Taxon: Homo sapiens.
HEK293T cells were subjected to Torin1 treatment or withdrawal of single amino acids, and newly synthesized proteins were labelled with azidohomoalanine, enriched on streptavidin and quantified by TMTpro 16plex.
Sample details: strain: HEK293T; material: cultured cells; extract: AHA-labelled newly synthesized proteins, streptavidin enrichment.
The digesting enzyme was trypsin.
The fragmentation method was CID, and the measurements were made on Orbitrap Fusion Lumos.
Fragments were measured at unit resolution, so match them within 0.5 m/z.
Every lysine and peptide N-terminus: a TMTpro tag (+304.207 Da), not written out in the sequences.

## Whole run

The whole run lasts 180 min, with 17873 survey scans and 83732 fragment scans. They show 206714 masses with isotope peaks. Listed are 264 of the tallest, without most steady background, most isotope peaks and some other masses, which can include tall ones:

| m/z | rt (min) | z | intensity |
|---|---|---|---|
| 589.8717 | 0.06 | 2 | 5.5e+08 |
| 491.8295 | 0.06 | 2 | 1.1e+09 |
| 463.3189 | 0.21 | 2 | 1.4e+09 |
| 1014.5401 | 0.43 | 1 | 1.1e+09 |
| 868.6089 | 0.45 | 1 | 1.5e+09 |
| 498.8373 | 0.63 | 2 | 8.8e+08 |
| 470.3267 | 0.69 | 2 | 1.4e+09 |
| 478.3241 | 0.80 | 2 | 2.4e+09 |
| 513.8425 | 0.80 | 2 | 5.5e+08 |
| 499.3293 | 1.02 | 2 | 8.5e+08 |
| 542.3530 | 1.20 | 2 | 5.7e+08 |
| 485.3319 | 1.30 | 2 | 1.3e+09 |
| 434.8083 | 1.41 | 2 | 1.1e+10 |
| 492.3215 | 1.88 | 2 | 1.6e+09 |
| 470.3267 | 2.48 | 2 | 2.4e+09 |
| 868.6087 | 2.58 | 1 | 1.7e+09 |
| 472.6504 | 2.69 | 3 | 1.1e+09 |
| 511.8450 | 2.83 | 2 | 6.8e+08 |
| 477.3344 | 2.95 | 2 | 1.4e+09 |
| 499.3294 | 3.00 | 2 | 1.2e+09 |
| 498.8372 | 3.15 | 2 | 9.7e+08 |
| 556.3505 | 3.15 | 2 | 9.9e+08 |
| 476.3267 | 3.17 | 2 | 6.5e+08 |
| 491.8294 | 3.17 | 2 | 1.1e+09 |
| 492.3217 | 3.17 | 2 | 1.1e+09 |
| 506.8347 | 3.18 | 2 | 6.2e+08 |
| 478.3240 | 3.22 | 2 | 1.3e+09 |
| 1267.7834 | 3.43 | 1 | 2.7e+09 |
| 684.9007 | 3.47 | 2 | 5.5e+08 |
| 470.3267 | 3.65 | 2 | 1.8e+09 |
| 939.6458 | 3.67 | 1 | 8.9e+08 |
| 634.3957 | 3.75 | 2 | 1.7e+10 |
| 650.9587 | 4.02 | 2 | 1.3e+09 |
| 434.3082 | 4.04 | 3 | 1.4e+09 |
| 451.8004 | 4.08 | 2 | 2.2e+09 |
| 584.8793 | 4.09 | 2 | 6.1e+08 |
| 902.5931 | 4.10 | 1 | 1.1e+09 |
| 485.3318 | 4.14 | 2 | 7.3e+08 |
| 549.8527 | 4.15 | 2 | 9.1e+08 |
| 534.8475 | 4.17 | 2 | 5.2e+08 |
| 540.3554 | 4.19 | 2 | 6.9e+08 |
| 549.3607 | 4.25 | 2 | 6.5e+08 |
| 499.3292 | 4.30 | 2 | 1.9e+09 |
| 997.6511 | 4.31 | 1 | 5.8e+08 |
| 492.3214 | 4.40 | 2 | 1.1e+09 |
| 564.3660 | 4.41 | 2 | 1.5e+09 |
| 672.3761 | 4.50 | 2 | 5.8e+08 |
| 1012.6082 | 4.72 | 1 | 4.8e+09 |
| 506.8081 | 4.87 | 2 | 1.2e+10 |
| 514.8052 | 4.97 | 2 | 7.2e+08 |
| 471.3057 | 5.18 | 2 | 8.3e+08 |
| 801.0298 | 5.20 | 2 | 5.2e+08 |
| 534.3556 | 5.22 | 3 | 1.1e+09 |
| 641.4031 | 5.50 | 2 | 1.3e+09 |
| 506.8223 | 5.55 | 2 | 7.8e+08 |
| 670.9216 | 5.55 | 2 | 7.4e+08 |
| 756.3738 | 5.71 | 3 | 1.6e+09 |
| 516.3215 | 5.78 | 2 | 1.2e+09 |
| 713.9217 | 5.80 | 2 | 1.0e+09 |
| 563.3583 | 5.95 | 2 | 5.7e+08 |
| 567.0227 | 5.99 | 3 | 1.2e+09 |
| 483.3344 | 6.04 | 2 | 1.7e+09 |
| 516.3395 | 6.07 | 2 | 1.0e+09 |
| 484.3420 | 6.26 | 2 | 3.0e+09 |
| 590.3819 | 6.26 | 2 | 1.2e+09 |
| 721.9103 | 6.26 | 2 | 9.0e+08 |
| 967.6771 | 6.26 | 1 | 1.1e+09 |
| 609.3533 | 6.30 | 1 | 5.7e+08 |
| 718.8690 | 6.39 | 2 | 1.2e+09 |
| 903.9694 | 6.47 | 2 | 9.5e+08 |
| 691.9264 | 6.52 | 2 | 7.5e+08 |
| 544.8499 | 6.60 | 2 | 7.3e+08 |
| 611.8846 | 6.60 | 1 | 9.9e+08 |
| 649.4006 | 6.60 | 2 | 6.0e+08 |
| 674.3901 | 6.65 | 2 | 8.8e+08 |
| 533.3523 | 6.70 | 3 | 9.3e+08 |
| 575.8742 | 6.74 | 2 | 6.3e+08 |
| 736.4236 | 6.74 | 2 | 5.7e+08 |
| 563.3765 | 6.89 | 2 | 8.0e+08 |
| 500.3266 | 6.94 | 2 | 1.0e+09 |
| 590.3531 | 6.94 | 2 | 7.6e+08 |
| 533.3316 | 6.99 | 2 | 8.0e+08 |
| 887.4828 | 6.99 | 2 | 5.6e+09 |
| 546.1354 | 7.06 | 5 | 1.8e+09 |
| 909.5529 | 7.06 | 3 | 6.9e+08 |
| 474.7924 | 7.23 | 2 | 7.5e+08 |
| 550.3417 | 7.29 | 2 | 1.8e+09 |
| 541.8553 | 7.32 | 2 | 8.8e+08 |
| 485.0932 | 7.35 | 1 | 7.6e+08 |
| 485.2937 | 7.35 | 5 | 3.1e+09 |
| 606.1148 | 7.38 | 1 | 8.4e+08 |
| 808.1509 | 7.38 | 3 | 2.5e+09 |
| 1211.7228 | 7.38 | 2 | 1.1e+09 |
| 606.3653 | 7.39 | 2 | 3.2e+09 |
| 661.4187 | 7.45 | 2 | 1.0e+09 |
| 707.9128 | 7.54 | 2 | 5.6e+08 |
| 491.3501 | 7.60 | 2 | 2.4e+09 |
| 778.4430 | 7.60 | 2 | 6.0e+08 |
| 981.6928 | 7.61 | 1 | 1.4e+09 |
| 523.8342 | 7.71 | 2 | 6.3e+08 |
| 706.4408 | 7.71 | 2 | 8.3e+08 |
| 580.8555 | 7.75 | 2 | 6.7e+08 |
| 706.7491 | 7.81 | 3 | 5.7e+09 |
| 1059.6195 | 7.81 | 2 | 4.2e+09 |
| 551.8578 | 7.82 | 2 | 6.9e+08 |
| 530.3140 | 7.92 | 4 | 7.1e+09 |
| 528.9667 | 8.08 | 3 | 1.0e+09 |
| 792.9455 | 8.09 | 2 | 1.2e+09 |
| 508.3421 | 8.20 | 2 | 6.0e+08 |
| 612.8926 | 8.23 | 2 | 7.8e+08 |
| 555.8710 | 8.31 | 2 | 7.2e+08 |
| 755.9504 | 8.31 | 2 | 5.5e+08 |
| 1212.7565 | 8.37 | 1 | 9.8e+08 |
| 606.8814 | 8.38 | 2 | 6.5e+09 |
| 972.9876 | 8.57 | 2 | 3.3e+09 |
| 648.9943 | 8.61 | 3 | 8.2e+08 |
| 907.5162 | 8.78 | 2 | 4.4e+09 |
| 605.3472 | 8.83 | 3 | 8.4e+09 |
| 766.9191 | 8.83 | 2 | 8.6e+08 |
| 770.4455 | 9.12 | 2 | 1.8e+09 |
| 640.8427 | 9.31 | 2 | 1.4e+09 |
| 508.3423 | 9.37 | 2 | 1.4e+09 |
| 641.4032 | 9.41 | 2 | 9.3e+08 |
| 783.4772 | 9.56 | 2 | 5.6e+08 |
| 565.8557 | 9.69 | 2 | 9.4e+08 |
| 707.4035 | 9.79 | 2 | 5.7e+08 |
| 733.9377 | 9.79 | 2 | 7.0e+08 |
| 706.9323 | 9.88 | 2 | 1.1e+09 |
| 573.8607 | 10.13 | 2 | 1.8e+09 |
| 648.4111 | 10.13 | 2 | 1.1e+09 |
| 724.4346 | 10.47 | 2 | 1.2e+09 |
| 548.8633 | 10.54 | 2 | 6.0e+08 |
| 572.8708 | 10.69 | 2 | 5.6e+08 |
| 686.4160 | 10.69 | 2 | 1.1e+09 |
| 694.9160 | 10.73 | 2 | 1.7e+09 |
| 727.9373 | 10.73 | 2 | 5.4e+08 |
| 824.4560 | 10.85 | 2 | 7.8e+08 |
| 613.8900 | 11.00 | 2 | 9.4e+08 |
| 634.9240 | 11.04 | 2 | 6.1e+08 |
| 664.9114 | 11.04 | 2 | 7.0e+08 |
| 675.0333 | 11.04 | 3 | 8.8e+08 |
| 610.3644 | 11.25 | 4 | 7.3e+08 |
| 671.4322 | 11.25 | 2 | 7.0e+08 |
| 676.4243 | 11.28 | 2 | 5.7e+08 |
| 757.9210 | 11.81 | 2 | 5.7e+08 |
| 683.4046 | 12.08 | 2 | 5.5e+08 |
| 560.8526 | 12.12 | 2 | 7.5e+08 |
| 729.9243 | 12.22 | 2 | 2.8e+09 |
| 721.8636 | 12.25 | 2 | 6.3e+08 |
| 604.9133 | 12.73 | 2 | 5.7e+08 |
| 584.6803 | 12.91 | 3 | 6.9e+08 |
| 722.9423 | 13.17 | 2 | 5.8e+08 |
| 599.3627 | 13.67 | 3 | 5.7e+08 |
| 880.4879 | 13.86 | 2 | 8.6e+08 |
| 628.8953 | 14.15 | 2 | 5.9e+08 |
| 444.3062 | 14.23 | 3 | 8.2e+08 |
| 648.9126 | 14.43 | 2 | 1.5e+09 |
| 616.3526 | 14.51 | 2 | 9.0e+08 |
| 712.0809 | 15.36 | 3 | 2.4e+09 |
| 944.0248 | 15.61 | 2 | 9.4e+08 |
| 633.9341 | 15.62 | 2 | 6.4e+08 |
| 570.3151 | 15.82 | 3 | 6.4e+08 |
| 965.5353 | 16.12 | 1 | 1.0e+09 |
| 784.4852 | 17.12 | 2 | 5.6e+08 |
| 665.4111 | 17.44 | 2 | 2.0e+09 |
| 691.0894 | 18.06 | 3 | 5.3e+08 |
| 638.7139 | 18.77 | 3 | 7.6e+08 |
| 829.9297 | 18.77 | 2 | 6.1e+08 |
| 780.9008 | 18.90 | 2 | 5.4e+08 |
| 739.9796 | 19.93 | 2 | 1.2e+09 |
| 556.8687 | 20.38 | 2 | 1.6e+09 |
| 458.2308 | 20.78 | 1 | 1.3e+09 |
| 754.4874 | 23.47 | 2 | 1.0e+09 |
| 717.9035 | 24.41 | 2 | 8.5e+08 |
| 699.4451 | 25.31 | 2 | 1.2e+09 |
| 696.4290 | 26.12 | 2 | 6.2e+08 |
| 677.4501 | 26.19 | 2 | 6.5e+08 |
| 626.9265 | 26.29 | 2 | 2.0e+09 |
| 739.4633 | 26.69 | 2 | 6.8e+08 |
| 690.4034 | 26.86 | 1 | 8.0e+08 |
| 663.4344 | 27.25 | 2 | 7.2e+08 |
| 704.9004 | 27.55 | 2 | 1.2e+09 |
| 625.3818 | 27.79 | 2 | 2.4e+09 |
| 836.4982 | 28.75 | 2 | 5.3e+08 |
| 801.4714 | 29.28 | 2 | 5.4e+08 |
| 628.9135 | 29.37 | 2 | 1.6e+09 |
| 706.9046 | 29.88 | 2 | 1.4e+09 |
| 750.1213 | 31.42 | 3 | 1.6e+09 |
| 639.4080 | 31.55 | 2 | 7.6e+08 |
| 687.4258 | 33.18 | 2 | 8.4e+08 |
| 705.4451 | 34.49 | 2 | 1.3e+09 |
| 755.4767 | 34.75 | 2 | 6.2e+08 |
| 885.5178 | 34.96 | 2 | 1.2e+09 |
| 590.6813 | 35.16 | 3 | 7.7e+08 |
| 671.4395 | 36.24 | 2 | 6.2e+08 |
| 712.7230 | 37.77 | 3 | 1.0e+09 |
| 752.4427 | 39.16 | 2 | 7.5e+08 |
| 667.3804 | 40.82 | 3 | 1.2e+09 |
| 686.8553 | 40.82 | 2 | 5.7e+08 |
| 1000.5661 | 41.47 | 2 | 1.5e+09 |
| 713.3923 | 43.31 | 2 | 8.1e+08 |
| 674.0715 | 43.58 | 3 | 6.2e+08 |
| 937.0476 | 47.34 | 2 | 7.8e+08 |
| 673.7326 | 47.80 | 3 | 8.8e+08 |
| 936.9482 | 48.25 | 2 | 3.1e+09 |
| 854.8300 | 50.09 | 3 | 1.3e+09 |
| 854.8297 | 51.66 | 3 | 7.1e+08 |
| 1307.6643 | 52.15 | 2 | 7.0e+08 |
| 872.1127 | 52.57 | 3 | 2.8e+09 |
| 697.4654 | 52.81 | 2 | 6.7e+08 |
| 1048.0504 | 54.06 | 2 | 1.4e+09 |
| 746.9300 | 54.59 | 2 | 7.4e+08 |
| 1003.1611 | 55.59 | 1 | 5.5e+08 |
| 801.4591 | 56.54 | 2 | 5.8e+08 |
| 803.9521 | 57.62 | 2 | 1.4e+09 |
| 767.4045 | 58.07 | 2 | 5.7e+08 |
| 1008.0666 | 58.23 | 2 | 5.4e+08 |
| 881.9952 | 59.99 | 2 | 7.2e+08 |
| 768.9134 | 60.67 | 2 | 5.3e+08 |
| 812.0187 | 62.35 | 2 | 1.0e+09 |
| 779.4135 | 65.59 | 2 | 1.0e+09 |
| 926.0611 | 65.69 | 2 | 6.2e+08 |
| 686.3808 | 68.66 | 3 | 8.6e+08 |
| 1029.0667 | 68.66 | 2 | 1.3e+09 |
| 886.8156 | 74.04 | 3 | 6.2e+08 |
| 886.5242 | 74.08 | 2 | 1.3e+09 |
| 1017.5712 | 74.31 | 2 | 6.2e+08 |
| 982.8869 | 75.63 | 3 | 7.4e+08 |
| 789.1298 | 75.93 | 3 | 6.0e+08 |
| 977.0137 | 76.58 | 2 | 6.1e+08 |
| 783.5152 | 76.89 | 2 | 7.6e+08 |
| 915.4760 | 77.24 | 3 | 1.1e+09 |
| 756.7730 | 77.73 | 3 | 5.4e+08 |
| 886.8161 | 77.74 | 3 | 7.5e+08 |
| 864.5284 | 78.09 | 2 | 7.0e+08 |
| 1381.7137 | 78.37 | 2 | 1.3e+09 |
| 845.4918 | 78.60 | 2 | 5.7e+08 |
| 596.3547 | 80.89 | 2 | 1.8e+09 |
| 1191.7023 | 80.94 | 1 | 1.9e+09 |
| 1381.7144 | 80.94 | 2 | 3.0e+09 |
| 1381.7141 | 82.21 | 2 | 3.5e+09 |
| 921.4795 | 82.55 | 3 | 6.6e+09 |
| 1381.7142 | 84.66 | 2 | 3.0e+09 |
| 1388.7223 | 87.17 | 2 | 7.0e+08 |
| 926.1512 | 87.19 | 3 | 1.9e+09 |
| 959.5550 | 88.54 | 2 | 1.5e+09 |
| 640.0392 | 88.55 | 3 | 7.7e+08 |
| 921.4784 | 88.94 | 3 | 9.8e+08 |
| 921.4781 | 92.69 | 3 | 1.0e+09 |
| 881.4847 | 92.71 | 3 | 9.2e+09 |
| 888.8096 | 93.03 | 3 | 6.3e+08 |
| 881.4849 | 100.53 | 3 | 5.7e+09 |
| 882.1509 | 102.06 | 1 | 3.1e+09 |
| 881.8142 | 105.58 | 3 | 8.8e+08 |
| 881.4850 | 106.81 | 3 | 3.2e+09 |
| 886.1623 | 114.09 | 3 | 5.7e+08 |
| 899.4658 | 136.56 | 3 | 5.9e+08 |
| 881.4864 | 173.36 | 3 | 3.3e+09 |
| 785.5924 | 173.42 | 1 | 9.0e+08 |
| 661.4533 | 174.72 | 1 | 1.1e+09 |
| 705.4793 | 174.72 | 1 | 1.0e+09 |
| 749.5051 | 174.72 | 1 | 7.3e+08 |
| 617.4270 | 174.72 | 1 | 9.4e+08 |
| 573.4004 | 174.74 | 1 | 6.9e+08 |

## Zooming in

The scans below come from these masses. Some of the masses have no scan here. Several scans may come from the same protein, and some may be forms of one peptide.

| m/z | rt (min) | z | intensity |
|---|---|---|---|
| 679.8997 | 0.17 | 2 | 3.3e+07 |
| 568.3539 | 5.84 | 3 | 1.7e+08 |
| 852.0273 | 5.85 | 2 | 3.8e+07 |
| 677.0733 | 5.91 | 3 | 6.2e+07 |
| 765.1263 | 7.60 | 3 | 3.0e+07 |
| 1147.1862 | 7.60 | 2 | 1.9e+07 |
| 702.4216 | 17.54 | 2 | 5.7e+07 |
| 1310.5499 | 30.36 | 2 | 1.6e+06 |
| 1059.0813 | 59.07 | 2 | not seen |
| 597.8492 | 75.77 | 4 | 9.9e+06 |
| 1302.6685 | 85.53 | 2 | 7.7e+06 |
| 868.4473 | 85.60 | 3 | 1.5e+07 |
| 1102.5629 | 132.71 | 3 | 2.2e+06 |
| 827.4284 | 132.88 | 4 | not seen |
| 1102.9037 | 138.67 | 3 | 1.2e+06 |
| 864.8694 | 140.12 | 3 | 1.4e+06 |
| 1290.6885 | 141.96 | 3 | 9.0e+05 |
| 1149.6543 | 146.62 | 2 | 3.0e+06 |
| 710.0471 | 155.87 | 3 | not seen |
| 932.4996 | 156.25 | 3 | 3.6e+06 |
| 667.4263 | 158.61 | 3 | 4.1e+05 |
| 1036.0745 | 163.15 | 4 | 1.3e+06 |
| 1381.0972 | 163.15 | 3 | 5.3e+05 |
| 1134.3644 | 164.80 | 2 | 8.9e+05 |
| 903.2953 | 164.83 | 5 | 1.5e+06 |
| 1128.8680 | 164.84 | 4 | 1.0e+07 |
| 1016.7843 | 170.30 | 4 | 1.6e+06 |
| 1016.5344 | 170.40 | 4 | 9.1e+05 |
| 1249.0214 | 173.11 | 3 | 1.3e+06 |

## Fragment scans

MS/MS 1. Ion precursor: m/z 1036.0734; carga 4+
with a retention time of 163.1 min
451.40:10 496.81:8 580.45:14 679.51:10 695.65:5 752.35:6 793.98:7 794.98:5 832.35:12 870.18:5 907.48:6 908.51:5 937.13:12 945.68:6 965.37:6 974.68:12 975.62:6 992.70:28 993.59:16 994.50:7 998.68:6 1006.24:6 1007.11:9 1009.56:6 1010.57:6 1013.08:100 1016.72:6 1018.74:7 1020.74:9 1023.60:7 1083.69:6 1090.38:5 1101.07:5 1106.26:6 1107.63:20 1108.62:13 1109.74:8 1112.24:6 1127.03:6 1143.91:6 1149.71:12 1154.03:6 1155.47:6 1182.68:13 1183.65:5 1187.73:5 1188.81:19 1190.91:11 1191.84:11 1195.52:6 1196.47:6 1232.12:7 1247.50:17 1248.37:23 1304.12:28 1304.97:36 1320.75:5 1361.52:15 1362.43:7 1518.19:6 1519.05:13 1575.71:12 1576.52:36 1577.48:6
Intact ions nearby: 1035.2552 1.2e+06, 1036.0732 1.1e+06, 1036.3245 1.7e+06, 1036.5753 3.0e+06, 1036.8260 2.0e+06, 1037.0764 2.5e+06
Marked peaks: 451.40 [y1], 496.81 [y6^2], 580.45 [y2], 679.51 [y3], 945.68 [y14^2], 974.68 [y6-H2O], 992.70 [y6], 993.59 [y6 isotope], 1107.63 [y7], 1108.62 [y7 isotope], 1190.91 [b19^2], 1247.50 [b20^2], 1304.12 [b21^2], 1575.71 [b26^2]
Possible peptides: {"VIDPLDVIYGISLQGLHNQLLNSNLDPSEVEK": "90%"}
Protein: Valine--tRNA ligase (VARS1, P26640)

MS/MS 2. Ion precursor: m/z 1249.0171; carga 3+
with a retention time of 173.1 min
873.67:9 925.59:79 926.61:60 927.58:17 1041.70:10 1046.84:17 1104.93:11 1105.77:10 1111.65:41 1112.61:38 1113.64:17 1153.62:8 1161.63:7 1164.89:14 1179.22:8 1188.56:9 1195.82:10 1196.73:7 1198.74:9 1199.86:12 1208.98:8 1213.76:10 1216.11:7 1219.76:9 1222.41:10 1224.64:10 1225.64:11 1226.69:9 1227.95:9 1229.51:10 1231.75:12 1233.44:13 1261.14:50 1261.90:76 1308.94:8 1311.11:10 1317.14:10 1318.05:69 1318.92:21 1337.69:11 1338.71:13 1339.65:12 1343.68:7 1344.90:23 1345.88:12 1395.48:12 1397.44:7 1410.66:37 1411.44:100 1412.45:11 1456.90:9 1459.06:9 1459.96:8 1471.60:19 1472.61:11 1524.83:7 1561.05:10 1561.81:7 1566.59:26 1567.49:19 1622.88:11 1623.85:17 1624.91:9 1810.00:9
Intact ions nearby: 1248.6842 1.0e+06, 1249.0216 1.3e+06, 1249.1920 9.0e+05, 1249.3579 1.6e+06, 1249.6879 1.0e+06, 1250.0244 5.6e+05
Marked peaks: 925.59 [y11], 926.61 [y11 isotope], 1111.65 [y12 or b8], 1224.64 [y13], 1225.64 [b10], 1226.69 [b10 isotope], 1261.14 [b22^2 or y25^2], 1318.05 [y27^2 or b23^2], 1337.69 [y14], 1338.71 [b11], 1339.65 [b11 isotope], 1410.66 [b24^2], 1524.83 [b12], 1623.85 [b13], 1624.91 [b13 isotope], 1810.00 [b14]
Possible peptides: {"LPALEQ[+0.9840]GPGGLWVWGATAVAQLLWPAGLGGPGGSR": "45%", "LPALEQGPGGLWVWGATAVAQLLWPAGLGGPGGSR picked at isotope +1": "15%"}
Protein: Valine--tRNA ligase (VARS1, P26640), if the peptide is right

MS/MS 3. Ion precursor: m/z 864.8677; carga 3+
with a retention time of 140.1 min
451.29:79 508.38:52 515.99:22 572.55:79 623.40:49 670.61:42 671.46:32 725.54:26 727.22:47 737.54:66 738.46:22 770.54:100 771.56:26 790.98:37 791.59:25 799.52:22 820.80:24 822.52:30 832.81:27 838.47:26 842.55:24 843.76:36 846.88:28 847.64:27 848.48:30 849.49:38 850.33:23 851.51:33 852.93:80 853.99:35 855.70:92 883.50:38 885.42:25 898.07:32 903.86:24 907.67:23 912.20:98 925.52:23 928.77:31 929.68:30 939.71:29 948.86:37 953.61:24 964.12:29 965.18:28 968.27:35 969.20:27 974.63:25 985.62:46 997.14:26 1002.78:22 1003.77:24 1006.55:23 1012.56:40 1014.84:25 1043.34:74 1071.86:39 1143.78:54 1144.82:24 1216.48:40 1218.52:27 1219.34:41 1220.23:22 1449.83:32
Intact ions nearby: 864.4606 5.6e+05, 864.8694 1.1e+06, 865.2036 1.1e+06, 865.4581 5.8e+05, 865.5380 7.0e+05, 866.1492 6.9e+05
Marked peaks: 451.29 [y1], 508.38 [y2], 515.99 [b4^2], 572.55 [b5^2], 623.40 [y3], 670.61 [b7^2], 725.54 [y10^2], 727.22 [b8^2], 737.54 [b1], 738.46 [b1 isotope], 770.54 [y4], 771.56 [y4 isotope], 790.98 [b9^2], 822.52 [y12-H2O^2], 855.70 [b10^2], 883.50 [y5], 912.20 [b11^2], 928.77 [y14^2], 985.62 [b12^2], 1012.56 [y6], 1043.34 [b13^2], 1071.86 [b14^2], 1143.78 [b5], 1144.82 [b5 isotope], 1449.83 [y10]
Possible peptides: {"KPPVIPVLQEIFDGK": "99%"}
Protein: Terminal uridylyltransferase 4 (TUT4, Q5TAX3)

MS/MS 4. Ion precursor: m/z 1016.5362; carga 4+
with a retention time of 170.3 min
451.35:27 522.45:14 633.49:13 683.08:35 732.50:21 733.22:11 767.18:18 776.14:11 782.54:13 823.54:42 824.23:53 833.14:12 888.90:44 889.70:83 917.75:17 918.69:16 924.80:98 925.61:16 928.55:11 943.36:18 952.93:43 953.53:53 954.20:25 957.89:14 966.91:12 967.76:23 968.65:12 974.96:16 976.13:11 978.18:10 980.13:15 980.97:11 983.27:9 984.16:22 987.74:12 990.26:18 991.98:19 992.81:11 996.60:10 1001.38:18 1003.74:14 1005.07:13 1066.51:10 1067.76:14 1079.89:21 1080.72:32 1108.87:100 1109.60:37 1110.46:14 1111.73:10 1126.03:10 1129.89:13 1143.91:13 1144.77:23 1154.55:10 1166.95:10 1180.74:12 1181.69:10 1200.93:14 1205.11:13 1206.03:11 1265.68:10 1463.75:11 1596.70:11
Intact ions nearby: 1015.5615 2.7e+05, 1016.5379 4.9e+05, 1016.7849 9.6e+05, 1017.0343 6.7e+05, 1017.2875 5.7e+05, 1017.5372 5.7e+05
Marked peaks: 451.35 [y1], 522.45 [y2], 633.49 [b9^2 or y3-H2O], 683.08 [b10^2], 782.54 [y4], 952.93 [b16^2], 974.96 [y15^2], 1108.87 [y18^2], 1180.74 [y8], 1181.69 [y8 isotope], 1200.93 [y20^2], 1265.68 [b9], 1463.75 [b11]
Possible peptides: {"DLDQASMEAVVSLLAGLPLQPEEGDGVELMEAK": "90%"}
Protein: Neurofibromin (NF1, P21359)

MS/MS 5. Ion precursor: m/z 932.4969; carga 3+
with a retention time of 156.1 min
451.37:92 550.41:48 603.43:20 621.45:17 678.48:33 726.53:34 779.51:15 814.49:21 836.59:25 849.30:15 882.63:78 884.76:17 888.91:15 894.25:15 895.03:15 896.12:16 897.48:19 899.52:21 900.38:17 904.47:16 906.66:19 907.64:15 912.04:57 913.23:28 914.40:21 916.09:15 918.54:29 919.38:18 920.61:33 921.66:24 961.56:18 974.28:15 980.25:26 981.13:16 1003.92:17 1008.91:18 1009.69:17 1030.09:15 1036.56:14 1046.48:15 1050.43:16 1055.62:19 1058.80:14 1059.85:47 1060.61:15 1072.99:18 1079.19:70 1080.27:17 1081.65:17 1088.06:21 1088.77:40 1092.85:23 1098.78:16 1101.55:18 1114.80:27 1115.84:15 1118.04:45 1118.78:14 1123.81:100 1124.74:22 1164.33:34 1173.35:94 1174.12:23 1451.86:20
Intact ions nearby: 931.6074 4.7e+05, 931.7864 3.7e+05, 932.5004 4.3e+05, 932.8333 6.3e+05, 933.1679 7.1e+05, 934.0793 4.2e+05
Marked peaks: 451.37 [y1], 550.41 [y2], 603.43 [y3-H2O or b8^2], 621.45 [y3], 678.48 [y4], 726.53 [b10^2], 779.51 [y5], 814.49 [b5], 836.59 [y6], 961.56 [b6], 1008.91 [b15^2], 1059.85 [b16^2], 1079.19 [b17-H2O^2], 1081.65 [y8-NH3], 1088.06 [b17^2], 1098.78 [y8], 1114.80 [b18-H2O^2], 1123.81 [b18^2], 1164.33 [b19-H2O^2], 1173.35 [b19^2], 1451.86 [b10]
Possible peptides: {"SLPIVFDEFVDMDFGTGAVK": "99%"}
Protein: Valine--tRNA ligase (VARS1, P26640)

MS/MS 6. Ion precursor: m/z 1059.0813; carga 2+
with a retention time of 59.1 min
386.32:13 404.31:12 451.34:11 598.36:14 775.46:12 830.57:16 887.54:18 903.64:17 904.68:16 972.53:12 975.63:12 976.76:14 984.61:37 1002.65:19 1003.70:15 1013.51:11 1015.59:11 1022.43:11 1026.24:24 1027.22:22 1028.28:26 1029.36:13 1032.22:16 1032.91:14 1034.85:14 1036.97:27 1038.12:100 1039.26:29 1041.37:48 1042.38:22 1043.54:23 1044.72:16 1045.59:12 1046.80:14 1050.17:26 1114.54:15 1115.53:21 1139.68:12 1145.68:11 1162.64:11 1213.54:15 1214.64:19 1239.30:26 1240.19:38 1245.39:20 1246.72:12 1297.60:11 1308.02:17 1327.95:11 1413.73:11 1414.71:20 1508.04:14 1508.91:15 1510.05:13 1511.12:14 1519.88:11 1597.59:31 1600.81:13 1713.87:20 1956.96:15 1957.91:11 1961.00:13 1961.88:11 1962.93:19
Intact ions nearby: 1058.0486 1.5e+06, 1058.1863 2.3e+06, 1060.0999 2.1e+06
Marked peaks: 386.32 [y4], 404.31 [b1], 598.36 [y6], 903.64 [b6], 972.53 [y10], 984.61 [b7-H2O], 1002.65 [b7], 1003.70 [b7 isotope], 1043.54 [y11], 1044.72 [y11 isotope], 1114.54 [y12], 1213.54 [y13], 1413.73 [y15]
Possible peptides: {"VLSVAEVAATTATPDGGPR picked at isotope +1": "99%"}
Protein: N-alpha-acetyltransferase 30 (NAA30, Q147X3)

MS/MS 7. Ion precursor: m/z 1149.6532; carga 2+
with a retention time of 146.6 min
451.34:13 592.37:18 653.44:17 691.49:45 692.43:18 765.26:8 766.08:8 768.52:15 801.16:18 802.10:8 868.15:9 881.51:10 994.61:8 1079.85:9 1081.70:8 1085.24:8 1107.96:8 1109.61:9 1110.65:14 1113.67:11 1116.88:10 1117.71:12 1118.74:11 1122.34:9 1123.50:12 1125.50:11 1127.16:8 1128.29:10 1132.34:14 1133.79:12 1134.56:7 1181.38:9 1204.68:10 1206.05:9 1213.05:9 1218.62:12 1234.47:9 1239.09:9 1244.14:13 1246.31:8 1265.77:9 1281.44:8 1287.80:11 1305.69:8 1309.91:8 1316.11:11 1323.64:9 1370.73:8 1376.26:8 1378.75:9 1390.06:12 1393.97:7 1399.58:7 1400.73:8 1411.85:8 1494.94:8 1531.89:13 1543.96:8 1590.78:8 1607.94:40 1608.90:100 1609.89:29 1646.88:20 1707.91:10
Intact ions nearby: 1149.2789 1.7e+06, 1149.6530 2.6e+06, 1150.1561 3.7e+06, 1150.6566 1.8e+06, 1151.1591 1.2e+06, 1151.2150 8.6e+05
Marked peaks: 451.34 [y1], 592.37 [b2], 653.44 [y3], 691.49 [b3], 692.43 [b3 isotope], 768.52 [y4], 881.51 [y5], 994.61 [y6], 1081.70 [y7], 1287.80 [b9-NH3], 1305.69 [y9-NH3], 1400.73 [b10-NH3], 1607.94 [y12]
Possible peptides: {"TWVPTSLQSLIDMAK": "99%"}
Protein: Tuftelin-interacting protein 11 (TFIP11, Q9UBB9)

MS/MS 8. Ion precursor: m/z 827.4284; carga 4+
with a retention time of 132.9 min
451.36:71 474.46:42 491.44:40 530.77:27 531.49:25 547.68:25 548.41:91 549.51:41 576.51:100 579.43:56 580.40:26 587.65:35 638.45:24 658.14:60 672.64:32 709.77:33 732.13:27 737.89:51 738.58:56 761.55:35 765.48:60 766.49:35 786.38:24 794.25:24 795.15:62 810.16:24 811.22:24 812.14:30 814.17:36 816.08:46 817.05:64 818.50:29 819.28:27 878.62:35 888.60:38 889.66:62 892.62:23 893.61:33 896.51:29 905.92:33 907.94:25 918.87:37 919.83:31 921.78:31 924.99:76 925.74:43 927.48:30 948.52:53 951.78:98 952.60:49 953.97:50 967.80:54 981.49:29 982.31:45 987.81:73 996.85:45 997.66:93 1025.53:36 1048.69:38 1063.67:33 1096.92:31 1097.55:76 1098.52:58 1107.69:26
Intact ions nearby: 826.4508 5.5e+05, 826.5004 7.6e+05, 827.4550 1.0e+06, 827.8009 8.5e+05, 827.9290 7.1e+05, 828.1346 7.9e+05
Marked peaks: 818.50 [b5], 981.49 [b6], 996.85 [y18^2], 1097.55 [y9], 1098.52 [y9 isotope]
Possible peptides: {"EIAEAYLGYPVTNAVITVPAYFNDSQR picked at isotope +1": "45%", "EIAEAYLGYPVTN[+0.9840]AVITVPAYFNDSQR": "5%"}
Protein: Heat shock 70 kDa protein 1A (HSPA1A, P0DMV8), if the peptide is right

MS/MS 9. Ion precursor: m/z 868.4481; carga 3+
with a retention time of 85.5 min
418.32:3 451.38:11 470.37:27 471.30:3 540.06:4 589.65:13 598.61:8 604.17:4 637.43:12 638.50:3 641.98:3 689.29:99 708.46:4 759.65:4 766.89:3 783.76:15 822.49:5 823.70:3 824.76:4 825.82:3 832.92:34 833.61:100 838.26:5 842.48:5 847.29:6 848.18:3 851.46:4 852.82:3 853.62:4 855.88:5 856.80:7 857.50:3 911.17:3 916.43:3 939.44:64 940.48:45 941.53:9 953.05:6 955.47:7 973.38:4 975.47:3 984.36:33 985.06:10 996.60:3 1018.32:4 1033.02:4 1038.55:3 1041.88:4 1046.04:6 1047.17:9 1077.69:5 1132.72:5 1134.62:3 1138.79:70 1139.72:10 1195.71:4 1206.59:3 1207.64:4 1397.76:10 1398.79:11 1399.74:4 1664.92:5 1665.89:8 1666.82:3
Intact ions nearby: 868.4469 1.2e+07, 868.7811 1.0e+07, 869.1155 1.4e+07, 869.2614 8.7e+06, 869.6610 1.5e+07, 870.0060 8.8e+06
Marked peaks: 418.32 [b1], 470.37 [y9^2], 598.61 [b8^2], 783.76 [b12^2], 832.92 [b13^2], 842.48 [y8], 939.44 [y9], 940.48 [y9 isotope], 1038.55 [y10], 1195.71 [b8], 1206.59 [y12], 1397.76 [b10], 1398.79 [b10 isotope], 1664.92 [b13]
Possible peptides: {"IPAYFVTVSDPAVPPGEDPDGR": "90%"}
Protein: Valine--tRNA ligase (VARS1, P26640)

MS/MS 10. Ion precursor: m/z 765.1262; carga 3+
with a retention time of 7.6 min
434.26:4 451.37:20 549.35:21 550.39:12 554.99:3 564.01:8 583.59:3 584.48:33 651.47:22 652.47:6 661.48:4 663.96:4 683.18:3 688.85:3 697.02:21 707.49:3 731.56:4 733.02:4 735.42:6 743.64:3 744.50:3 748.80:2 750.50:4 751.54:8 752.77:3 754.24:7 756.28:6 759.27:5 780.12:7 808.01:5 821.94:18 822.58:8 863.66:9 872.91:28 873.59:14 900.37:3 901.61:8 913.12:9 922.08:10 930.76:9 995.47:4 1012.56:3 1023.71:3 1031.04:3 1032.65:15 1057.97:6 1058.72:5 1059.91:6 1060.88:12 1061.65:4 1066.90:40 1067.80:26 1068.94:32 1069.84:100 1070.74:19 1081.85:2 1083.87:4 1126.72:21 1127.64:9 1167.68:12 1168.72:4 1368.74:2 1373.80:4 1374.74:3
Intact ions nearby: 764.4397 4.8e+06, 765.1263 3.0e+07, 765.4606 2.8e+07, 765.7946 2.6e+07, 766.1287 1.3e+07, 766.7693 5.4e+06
Marked peaks: 434.26 [b1], 451.37 [y1], 549.35 [b2], 550.39 [y2], 564.01 [y8^2], 584.48 [b5^2], 651.47 [y3], 661.48 [b7^2], 697.02 [b8^2], 735.42 [b4], 780.12 [y9^2], 821.94 [b10^2], 863.66 [b11-H2O^2], 872.91 [b11^2 or y11^2], 901.61 [y5], 913.12 [b12-H2O^2], 930.76 [y12^2], 1126.72 [y8], 1127.64 [y8 isotope], 1167.68 [b5], 1168.72 [b5 isotope]
Possible peptides: {"EDSVKPGAHLTVK": "99%"}
Protein: Heterogeneous nuclear ribonucleoprotein A3 (HNRNPA3, P51991)

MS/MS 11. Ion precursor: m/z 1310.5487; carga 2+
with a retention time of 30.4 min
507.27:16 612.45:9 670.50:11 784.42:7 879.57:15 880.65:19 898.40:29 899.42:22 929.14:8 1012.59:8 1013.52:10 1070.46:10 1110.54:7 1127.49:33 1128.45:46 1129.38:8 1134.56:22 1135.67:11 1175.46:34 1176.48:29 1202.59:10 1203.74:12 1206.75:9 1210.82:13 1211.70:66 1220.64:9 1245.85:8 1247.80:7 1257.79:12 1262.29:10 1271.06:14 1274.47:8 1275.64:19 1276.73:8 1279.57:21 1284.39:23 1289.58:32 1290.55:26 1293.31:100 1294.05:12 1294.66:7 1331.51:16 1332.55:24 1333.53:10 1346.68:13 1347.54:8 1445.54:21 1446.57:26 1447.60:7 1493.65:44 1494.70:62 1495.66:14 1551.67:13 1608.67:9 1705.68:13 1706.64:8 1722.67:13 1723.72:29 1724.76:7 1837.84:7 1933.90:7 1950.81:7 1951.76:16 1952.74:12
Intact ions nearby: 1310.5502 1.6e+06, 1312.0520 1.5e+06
Marked peaks: 507.27 [y6], 612.45 [b3], 784.42 [y8], 898.40 [y10 or b7], 1012.59 [b9], 1013.52 [y11], 1070.46 [y12], 1110.54 [y13-NH3], 1127.49 [y13], 1175.46 [b10], 1176.48 [b10 isotope], 1274.47 [y14], 1289.58 [b11], 1290.55 [b11 isotope], 1331.51 [y15], 1346.68 [b12], 1347.54 [b12 isotope], 1445.54 [y16], 1493.65 [b13], 1608.67 [y17], 1705.68 [b16-NH3 or y19-NH3], 1722.67 [y19], 1837.84 [y20], 1950.81 [b19], 1951.76 [y22], 1952.74 [y22 isotope]
Possible peptides: {"GSYGGGDGGYNGFGGDGGNYGGGPGY": "99%"}
Protein: Heterogeneous nuclear ribonucleoprotein A3 (HNRNPA3, P51991)

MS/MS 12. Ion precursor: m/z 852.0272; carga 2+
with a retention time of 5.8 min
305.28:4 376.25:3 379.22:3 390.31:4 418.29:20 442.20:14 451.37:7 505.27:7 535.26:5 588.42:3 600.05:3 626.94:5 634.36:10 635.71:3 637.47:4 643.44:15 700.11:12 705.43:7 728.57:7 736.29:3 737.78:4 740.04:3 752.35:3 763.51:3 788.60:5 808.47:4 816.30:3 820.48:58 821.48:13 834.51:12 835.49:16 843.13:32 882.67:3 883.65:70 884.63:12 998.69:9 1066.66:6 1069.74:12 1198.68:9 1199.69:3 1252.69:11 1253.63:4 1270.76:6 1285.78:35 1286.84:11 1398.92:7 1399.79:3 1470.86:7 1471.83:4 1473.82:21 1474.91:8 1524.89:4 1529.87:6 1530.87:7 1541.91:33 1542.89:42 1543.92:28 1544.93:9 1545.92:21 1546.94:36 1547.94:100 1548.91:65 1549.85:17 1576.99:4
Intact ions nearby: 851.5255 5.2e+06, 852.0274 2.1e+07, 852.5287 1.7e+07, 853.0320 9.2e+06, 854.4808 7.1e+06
Marked peaks: 390.31 [a1], 418.29 [b1], 451.37 [y1], 505.27 [b2], 600.05 [y5^2], 626.94 [b6^2], 634.36 [b3], 643.44 [y6^2], 705.43 [b4], 820.48 [b5], 821.48 [b5 isotope], 843.13 [prec-H2O^2], 883.65 [y2], 884.63 [y2 isotope], 998.69 [y3], 1069.74 [y4], 1198.68 [y5], 1199.69 [y5 isotope], 1252.69 [b6], 1253.63 [b6 isotope], 1285.78 [y6], 1286.84 [y6 isotope]
Possible peptides: {"ISEADKK": "99%"}
Protein: Heat shock 70 kDa protein 1A (HSPA1A, P0DMV8)

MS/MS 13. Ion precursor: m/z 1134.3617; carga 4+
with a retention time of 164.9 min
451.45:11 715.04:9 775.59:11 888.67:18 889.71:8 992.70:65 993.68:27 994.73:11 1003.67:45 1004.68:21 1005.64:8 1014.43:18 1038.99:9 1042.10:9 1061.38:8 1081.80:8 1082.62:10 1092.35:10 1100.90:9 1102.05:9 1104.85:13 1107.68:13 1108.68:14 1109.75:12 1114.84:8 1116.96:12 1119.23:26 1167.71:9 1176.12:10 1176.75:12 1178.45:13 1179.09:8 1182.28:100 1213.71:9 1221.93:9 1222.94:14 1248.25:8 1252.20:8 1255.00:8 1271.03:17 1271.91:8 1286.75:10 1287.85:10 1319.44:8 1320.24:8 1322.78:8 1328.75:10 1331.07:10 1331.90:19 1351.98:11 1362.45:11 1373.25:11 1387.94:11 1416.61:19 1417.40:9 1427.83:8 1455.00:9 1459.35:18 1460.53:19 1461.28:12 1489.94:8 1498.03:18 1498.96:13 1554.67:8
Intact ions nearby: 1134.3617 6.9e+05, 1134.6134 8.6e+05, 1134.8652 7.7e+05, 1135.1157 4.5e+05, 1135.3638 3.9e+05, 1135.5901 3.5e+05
Marked peaks: 451.45 [y1], 775.59 [b5], 888.67 [b6], 889.71 [b6 isotope], 992.70 [y6], 993.68 [y6 isotope], 1003.67 [b7], 1004.68 [b7 isotope], 1100.90 [b8], 1213.71 [b9], 1328.75 [b10], 1387.94 [y22^2], 1416.61 [y23^2], 1427.83 [b11], 1498.03 [y24^2], 1554.67 [y25^2]
Possible peptides: {"SLGNVIDPLDVIYGISLQGLHNQLLNSNLDPSEVEK with a sodium ion in place of a proton (+21.982 Da) (unlocalised)": "40%"}
Protein: Valine--tRNA ligase (VARS1, P26640), if the peptide is right

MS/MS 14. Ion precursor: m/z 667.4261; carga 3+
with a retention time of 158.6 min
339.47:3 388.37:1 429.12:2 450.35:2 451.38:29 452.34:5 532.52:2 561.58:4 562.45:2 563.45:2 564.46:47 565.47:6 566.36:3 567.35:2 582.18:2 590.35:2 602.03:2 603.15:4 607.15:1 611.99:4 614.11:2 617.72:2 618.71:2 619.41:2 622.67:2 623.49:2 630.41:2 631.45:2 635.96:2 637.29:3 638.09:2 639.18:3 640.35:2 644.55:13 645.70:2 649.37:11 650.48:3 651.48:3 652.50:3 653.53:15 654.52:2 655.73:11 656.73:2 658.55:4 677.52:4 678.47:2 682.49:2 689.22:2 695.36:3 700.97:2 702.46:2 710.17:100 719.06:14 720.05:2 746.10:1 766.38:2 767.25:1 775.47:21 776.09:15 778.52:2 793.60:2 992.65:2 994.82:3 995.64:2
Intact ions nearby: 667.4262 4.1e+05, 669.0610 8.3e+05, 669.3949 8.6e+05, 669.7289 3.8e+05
Marked peaks: 451.38 [y1], 561.58 [b8^2], 564.46 [y2], 565.47 [y2 isotope], 611.99 [b9^2], 652.50 [b3], 653.53 [b10-H2O^2], 677.52 [y3], 678.47 [y3 isotope], 710.17 [b11-H2O^2], 719.06 [b11^2], 775.47 [b12^2 or y12^2]
Possible peptides: {"FSLVISGLTTILK": "99%"}
Protein: Neurofibromin (NF1, P21359)

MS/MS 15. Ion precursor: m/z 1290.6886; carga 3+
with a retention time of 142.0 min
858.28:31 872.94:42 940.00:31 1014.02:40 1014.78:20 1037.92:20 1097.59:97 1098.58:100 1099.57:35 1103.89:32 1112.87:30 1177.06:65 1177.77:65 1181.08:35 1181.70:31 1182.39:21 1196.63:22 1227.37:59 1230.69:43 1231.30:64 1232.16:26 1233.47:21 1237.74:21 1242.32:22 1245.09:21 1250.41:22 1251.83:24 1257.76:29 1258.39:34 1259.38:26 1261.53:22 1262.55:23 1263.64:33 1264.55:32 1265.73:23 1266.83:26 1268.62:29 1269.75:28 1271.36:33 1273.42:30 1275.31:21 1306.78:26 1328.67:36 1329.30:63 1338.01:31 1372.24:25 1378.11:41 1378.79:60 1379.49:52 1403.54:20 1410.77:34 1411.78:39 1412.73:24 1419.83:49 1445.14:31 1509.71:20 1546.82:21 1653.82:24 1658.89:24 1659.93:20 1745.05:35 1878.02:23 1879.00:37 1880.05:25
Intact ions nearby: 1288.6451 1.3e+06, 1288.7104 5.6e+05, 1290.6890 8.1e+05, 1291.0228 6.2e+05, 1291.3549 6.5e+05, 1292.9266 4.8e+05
Marked peaks: 858.28 [b10^2], 1037.92 [b13^2], 1097.59 [y9], 1181.08 [b16^2], 1181.70 [b5], 1196.63 [y10], 1230.69 [b17^2], 1245.09 [y22^2], 1338.01 [b19^2], 1410.77 [y12], 1509.71 [y13], 1878.02 [b11]
Possible peptides: {"MKEIAEAYLGYPVTN[+0.9840]AVITVPAYFNDSQR": "30%", "MKEIAEAYLGYPVTNAVITVPAYFNDSQR picked at isotope +1": "5%"}
Protein: Heat shock 70 kDa protein 1A (HSPA1A, P0DMV8), if the peptide is right

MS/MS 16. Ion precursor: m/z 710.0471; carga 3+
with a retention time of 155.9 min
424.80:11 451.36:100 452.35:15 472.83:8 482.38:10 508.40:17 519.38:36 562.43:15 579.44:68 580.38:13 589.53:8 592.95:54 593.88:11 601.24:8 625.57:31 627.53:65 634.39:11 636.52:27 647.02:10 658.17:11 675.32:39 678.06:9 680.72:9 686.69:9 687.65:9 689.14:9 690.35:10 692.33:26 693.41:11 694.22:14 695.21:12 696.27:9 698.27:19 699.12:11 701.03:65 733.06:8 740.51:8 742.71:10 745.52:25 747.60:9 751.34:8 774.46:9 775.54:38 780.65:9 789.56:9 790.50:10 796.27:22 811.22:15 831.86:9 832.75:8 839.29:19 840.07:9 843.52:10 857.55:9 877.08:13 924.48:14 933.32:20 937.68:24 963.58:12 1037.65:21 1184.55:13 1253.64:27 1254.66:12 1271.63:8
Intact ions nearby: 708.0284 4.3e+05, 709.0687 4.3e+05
Marked peaks: 451.36 [y1], 452.35 [y1 isotope], 472.83 [y5^2], 519.38 [b6^2], 562.43 [y2-NH3], 579.44 [y2], 580.38 [y2 isotope], 592.95 [b7^2], 627.53 [b8-H2O^2], 636.52 [b8^2], 701.03 [b9-H2O^2], 774.46 [y10^2], 775.54 [b10^2], 857.55 [y4], 924.48 [b5], 1037.65 [b6], 1253.64 [b8-H2O], 1254.66 [b8-H2O isotope], 1271.63 [b8]
Possible peptides: {"EFLDDLFSFMQK": "99%"}
Protein: AT-rich interactive domain-containing protein 3A (ARID3A, Q99856) (or a close relative)

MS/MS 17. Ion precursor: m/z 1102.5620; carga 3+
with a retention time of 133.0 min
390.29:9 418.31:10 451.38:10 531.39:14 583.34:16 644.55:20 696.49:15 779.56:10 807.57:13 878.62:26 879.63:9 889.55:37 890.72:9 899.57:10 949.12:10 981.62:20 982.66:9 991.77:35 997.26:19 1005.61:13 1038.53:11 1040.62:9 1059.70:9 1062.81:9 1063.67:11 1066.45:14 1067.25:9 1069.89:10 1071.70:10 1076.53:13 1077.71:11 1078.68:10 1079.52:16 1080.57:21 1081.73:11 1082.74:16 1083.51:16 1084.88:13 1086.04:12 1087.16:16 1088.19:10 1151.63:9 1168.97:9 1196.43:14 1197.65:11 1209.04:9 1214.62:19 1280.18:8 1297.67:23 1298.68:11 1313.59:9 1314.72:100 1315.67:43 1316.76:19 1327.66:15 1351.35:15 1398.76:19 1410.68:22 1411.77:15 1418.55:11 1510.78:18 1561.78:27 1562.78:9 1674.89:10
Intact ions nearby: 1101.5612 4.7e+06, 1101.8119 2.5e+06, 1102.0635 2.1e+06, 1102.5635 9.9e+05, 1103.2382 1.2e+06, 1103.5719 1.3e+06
Marked peaks: 390.29 [y3], 889.55 [y16-H2O^2], 981.62 [b6], 982.66 [b6 isotope], 1076.53 [b7-H2O], 1077.71 [b7-H2O isotope], 1079.52 [y9-H2O], 1151.63 [b8], 1280.18 [y23^2], 1297.67 [y11], 1298.68 [y11 isotope], 1314.72 [b9], 1315.67 [b9 isotope], 1410.68 [y12], 1510.78 [b11]
Possible peptides: {"EIAEAYLGYPVTNAVITVPAYFNDSQR": "90%"}
Protein: Heat shock 70 kDa protein 1A (HSPA1A, P0DMV8)

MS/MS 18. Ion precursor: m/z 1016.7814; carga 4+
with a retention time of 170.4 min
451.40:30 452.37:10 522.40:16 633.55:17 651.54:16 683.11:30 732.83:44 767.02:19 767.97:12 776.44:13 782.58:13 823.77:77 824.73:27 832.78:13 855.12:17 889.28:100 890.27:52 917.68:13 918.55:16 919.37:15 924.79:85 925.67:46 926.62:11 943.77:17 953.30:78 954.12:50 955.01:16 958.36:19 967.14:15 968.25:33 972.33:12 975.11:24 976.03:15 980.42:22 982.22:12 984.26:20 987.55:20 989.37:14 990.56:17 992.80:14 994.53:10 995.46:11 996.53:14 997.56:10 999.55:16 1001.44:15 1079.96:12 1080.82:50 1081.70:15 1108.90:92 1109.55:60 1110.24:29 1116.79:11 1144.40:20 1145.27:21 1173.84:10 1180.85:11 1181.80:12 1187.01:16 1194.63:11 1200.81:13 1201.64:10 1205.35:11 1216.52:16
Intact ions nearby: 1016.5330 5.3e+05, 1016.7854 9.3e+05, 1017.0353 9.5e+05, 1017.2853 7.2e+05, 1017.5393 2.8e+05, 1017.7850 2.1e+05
Marked peaks: 451.40 [y1], 452.37 [y1 isotope], 522.40 [y2], 651.54 [y3], 776.44 [b4], 782.58 [y4], 953.30 [b16^2], 1108.90 [y18^2], 1144.40 [y19^2], 1180.85 [y8], 1194.63 [b8], 1200.81 [y20^2]
Possible peptides: {"DLDQASMEAVVSLLAGLPLQPEEGDGVELMEAK picked at isotope +1": "60%", "DLDQ[+0.9840]ASMEAVVSLLAGLPLQPEEGDGVELMEAK": "20%"}
Protein: Neurofibromin (NF1, P21359), if the peptide is right

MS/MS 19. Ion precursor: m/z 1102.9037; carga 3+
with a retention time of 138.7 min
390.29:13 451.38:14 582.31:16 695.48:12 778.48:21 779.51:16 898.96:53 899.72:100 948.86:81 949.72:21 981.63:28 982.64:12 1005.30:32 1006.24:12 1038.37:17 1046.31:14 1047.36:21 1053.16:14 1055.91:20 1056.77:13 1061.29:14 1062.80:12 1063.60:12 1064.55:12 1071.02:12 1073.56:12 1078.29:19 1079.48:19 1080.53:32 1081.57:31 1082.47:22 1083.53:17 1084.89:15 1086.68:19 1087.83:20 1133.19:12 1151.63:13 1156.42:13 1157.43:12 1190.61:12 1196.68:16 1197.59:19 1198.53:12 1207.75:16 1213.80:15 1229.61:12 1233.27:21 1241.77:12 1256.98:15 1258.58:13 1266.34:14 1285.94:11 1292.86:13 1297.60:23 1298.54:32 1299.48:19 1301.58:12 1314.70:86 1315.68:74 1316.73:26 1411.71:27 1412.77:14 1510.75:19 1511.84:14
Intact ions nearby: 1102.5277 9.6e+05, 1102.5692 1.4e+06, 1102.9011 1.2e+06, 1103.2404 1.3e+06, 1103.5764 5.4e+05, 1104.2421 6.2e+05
Marked peaks: 390.29 [y3], 948.86 [b15^2], 981.63 [b6], 982.64 [b6 isotope], 1005.30 [b16^2], 1055.91 [b17^2], 1078.29 [y19^2], 1079.48 [y9-H2O], 1151.63 [b8], 1196.68 [y10], 1297.60 [y11], 1314.70 [b9], 1315.68 [b9 isotope], 1411.71 [b10], 1412.77 [b10 isotope], 1510.75 [b11], 1511.84 [b11 isotope]
Possible peptides: {"EIAEAYLGYPVTNAVITVPAYFNDSQR picked at isotope +1": "70%"}
Protein: Heat shock 70 kDa protein 1A (HSPA1A, P0DMV8), if the peptide is right

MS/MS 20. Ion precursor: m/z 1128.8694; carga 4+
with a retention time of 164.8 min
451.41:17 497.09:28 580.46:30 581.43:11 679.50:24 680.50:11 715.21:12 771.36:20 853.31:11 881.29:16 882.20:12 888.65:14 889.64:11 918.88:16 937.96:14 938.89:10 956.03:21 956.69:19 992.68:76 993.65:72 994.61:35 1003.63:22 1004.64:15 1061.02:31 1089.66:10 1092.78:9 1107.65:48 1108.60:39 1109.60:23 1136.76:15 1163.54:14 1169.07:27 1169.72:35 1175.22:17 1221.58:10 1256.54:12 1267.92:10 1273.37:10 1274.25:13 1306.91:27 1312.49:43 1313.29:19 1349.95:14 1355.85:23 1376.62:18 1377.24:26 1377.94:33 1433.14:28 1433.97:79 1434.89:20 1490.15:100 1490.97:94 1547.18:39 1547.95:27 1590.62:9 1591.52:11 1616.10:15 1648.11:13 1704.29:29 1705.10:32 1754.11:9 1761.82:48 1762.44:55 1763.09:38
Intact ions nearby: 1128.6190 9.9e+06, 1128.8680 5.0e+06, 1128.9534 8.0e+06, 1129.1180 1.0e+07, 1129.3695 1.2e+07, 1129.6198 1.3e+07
Against scan 1, the neutral mass is about 371.18 Da heavier. The peaks in common include that scan's y1, y2, y3, y6, y6^2 and y7. Moved by the same mass, divided by the ion's charge: scan 1's b19^2 to 1376.62 (b23^2 here), b20^2 to 1433.14 (b24^2 here).
Marked peaks: 451.41 [y1], 497.09 [y6^2], 580.46 [y2], 581.43 [y2 isotope], 679.50 [y3], 680.50 [y3 isotope], 771.36 [y18^3 or b12^2], 888.65 [b6], 992.68 [y6], 1003.63 [b7], 1004.64 [b7 isotope], 1089.66 [y7-H2O], 1092.78 [b18-H2O^2], 1107.65 [y7], 1108.60 [y7 isotope], 1267.92 [y20-H2O^2], 1312.49 [b22^2], 1376.62 [b23^2], 1377.24 [y22^2], 1433.14 [b24^2]
Possible peptides: {"SLGNVIDPLDVIYGISLQGLHNQLLNSNLDPSEVEK": "90%"}
Protein: Valine--tRNA ligase (VARS1, P26640)

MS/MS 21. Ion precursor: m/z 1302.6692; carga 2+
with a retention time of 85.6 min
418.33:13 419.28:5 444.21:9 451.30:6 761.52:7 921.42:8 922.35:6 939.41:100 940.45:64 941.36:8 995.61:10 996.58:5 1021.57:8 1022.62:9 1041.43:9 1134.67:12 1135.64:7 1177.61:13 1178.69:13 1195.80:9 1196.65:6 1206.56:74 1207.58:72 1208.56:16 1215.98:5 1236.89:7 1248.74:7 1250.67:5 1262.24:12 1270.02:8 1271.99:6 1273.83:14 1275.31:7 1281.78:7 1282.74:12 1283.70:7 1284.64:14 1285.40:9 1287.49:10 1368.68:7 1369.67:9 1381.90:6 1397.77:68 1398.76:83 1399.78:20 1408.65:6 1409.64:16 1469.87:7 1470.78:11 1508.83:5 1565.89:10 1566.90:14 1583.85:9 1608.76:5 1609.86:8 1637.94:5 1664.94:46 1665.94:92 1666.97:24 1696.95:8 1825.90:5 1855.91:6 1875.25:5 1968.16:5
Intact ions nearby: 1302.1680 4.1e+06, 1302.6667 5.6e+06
Marked peaks: 418.33 [b1], 444.21 [y4], 921.42 [y9-H2O], 939.41 [y9], 940.45 [y9 isotope], 995.61 [b6], 996.58 [b6 isotope], 1177.61 [b8-H2O], 1195.80 [b8], 1196.65 [b8 isotope], 1206.56 [y12], 1282.74 [b9], 1283.70 [b9 isotope], 1369.67 [a10], 1397.77 [b10], 1408.65 [y14], 1565.89 [b12], 1608.76 [y16], 1664.94 [b13]
Possible peptides: {"IPAYFVTVSDPAVPPGEDPDGR picked at isotope +1": "90%"}
Protein: Valine--tRNA ligase (VARS1, P26640)

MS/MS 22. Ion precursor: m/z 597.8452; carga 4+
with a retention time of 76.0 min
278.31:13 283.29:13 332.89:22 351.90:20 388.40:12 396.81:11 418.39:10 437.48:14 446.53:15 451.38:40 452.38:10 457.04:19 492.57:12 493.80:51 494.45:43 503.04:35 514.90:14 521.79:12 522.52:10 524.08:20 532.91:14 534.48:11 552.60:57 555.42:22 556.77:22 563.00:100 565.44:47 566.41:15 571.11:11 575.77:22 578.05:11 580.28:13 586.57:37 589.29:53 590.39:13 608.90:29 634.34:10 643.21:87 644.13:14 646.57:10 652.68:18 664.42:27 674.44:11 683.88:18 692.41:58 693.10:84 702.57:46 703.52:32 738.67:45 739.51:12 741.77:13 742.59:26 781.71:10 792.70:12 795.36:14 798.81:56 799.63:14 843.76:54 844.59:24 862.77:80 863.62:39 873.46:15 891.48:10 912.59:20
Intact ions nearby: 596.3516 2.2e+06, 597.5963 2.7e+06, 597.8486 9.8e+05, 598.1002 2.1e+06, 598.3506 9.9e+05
Marked peaks: 451.38 [y1], 452.38 [y1 isotope], 522.52 [y6^2], 552.60 [b8^2], 565.44 [y2], 566.41 [y2 isotope], 608.90 [b9^2], 643.21 [y8^2], 664.42 [y3], 693.10 [y9^2], 798.81 [b12^2], 873.46 [b6-H2O], 891.48 [b6], 912.59 [b14^2]
Possible peptides: {"GLDVDSLVIEHIQ[+0.9840]VNK": "55%", "GLDVDSLVIEHIQVNK picked at isotope +1": "20%"}
Protein: Large ribosomal subunit protein uL22 (RPL17, P18621), if the peptide is right

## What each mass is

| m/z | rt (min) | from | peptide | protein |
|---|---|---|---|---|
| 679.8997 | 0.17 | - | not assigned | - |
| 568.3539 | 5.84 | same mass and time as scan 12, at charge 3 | ISEADKK | HSPA1A |
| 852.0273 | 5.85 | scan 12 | ISEADKK | HSPA1A |
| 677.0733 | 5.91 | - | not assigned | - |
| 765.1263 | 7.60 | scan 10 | EDSVKPGAHLTVK | HNRNPA3 |
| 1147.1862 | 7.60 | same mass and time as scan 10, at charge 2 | EDSVKPGAHLTVK | HNRNPA3 |
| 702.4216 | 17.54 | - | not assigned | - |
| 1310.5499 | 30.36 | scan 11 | GSYGGGDGGYNGFGGDGGNYGGGPGY | HNRNPA3 |
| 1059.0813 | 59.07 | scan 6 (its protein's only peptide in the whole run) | VLSVAEVAATTATPDGGPR picked at isotope +1 | NAA30 (rests on one peptide) |
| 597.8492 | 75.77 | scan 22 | GLDVDSLVIEHIQ[+0.9840]VNK (uncertain) | RPL17, if the peptide is right |
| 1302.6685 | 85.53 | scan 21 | IPAYFVTVSDPAVPPGEDPDGR picked at isotope +1 | VARS1 |
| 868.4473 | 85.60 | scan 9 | IPAYFVTVSDPAVPPGEDPDGR | VARS1 |
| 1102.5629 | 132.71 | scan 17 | EIAEAYLGYPVTNAVITVPAYFNDSQR | HSPA1A |
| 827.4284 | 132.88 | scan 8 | EIAEAYLGYPVTNAVITVPAYFNDSQR picked at isotope +1 (only a guess) | HSPA1A, if the peptide is right |
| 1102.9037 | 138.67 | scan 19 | EIAEAYLGYPVTNAVITVPAYFNDSQR picked at isotope +1 (uncertain) | HSPA1A, if the peptide is right |
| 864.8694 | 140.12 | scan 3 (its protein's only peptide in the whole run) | KPPVIPVLQEIFDGK | TUT4 (rests on one peptide) |
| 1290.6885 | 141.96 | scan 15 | MKEIAEAYLGYPVTN[+0.9840]AVITVPAYFNDSQR (only a guess) | HSPA1A, if the peptide is right |
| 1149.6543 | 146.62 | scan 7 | TWVPTSLQSLIDMAK | TFIP11 |
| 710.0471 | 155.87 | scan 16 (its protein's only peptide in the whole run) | EFLDDLFSFMQK | ARID3A (or a close relative) (rests on one peptide) |
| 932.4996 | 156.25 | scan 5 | SLPIVFDEFVDMDFGTGAVK | VARS1 |
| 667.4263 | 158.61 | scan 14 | FSLVISGLTTILK | NF1 |
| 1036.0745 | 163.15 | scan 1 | VIDPLDVIYGISLQGLHNQLLNSNLDPSEVEK | VARS1 |
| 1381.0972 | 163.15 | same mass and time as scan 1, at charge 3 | VIDPLDVIYGISLQGLHNQLLNSNLDPSEVEK | VARS1 |
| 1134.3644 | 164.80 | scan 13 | SLGNVIDPLDVIYGISLQGLHNQLLNSNLDPSEVEK plus a sodium ion in place of a proton (+21.982 Da), site not determined (only a guess) | VARS1, if the peptide is right |
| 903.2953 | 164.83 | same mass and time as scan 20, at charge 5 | SLGNVIDPLDVIYGISLQGLHNQLLNSNLDPSEVEK | VARS1 |
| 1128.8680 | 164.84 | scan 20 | SLGNVIDPLDVIYGISLQGLHNQLLNSNLDPSEVEK | VARS1 |
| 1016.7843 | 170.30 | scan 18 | DLDQASMEAVVSLLAGLPLQPEEGDGVELMEAK picked at isotope +1 (uncertain) | NF1, if the peptide is right |
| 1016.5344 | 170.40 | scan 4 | DLDQASMEAVVSLLAGLPLQPEEGDGVELMEAK | NF1 |
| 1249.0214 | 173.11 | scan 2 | LPALEQ[+0.9840]GPGGLWVWGATAVAQLLWPAGLGGPGGSR (only a guess) | VARS1, if the peptide is right |

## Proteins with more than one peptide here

- Scans 1, 5, 9, 20 and 21: 4 peptides of Valine--tRNA ligase (VARS1, P26640). These scans cover residues 572-591, 731-752 and 866-901 of its 1264 residues. Scans 2 and 13 may belong here too.
- Scans 4 and 14: 2 peptides of Neurofibromin (NF1, P21359). These scans cover residues 51-63 and 1067-1099 of its 2839 residues. Scan 18 may belong here too.
- Scans 10 and 11: 2 peptides of Heterogeneous nuclear ribonucleoprotein A3 (HNRNPA3, P51991). These scans cover residues 114-126 and 258-283 of its 378 residues.
- Scans 12 and 17: 2 peptides of Heat shock 70 kDa protein 1A (HSPA1A, P0DMV8). These scans cover residues 129-155 and 562-568 of its 641 residues. Scans 8, 15 and 19 may belong here too.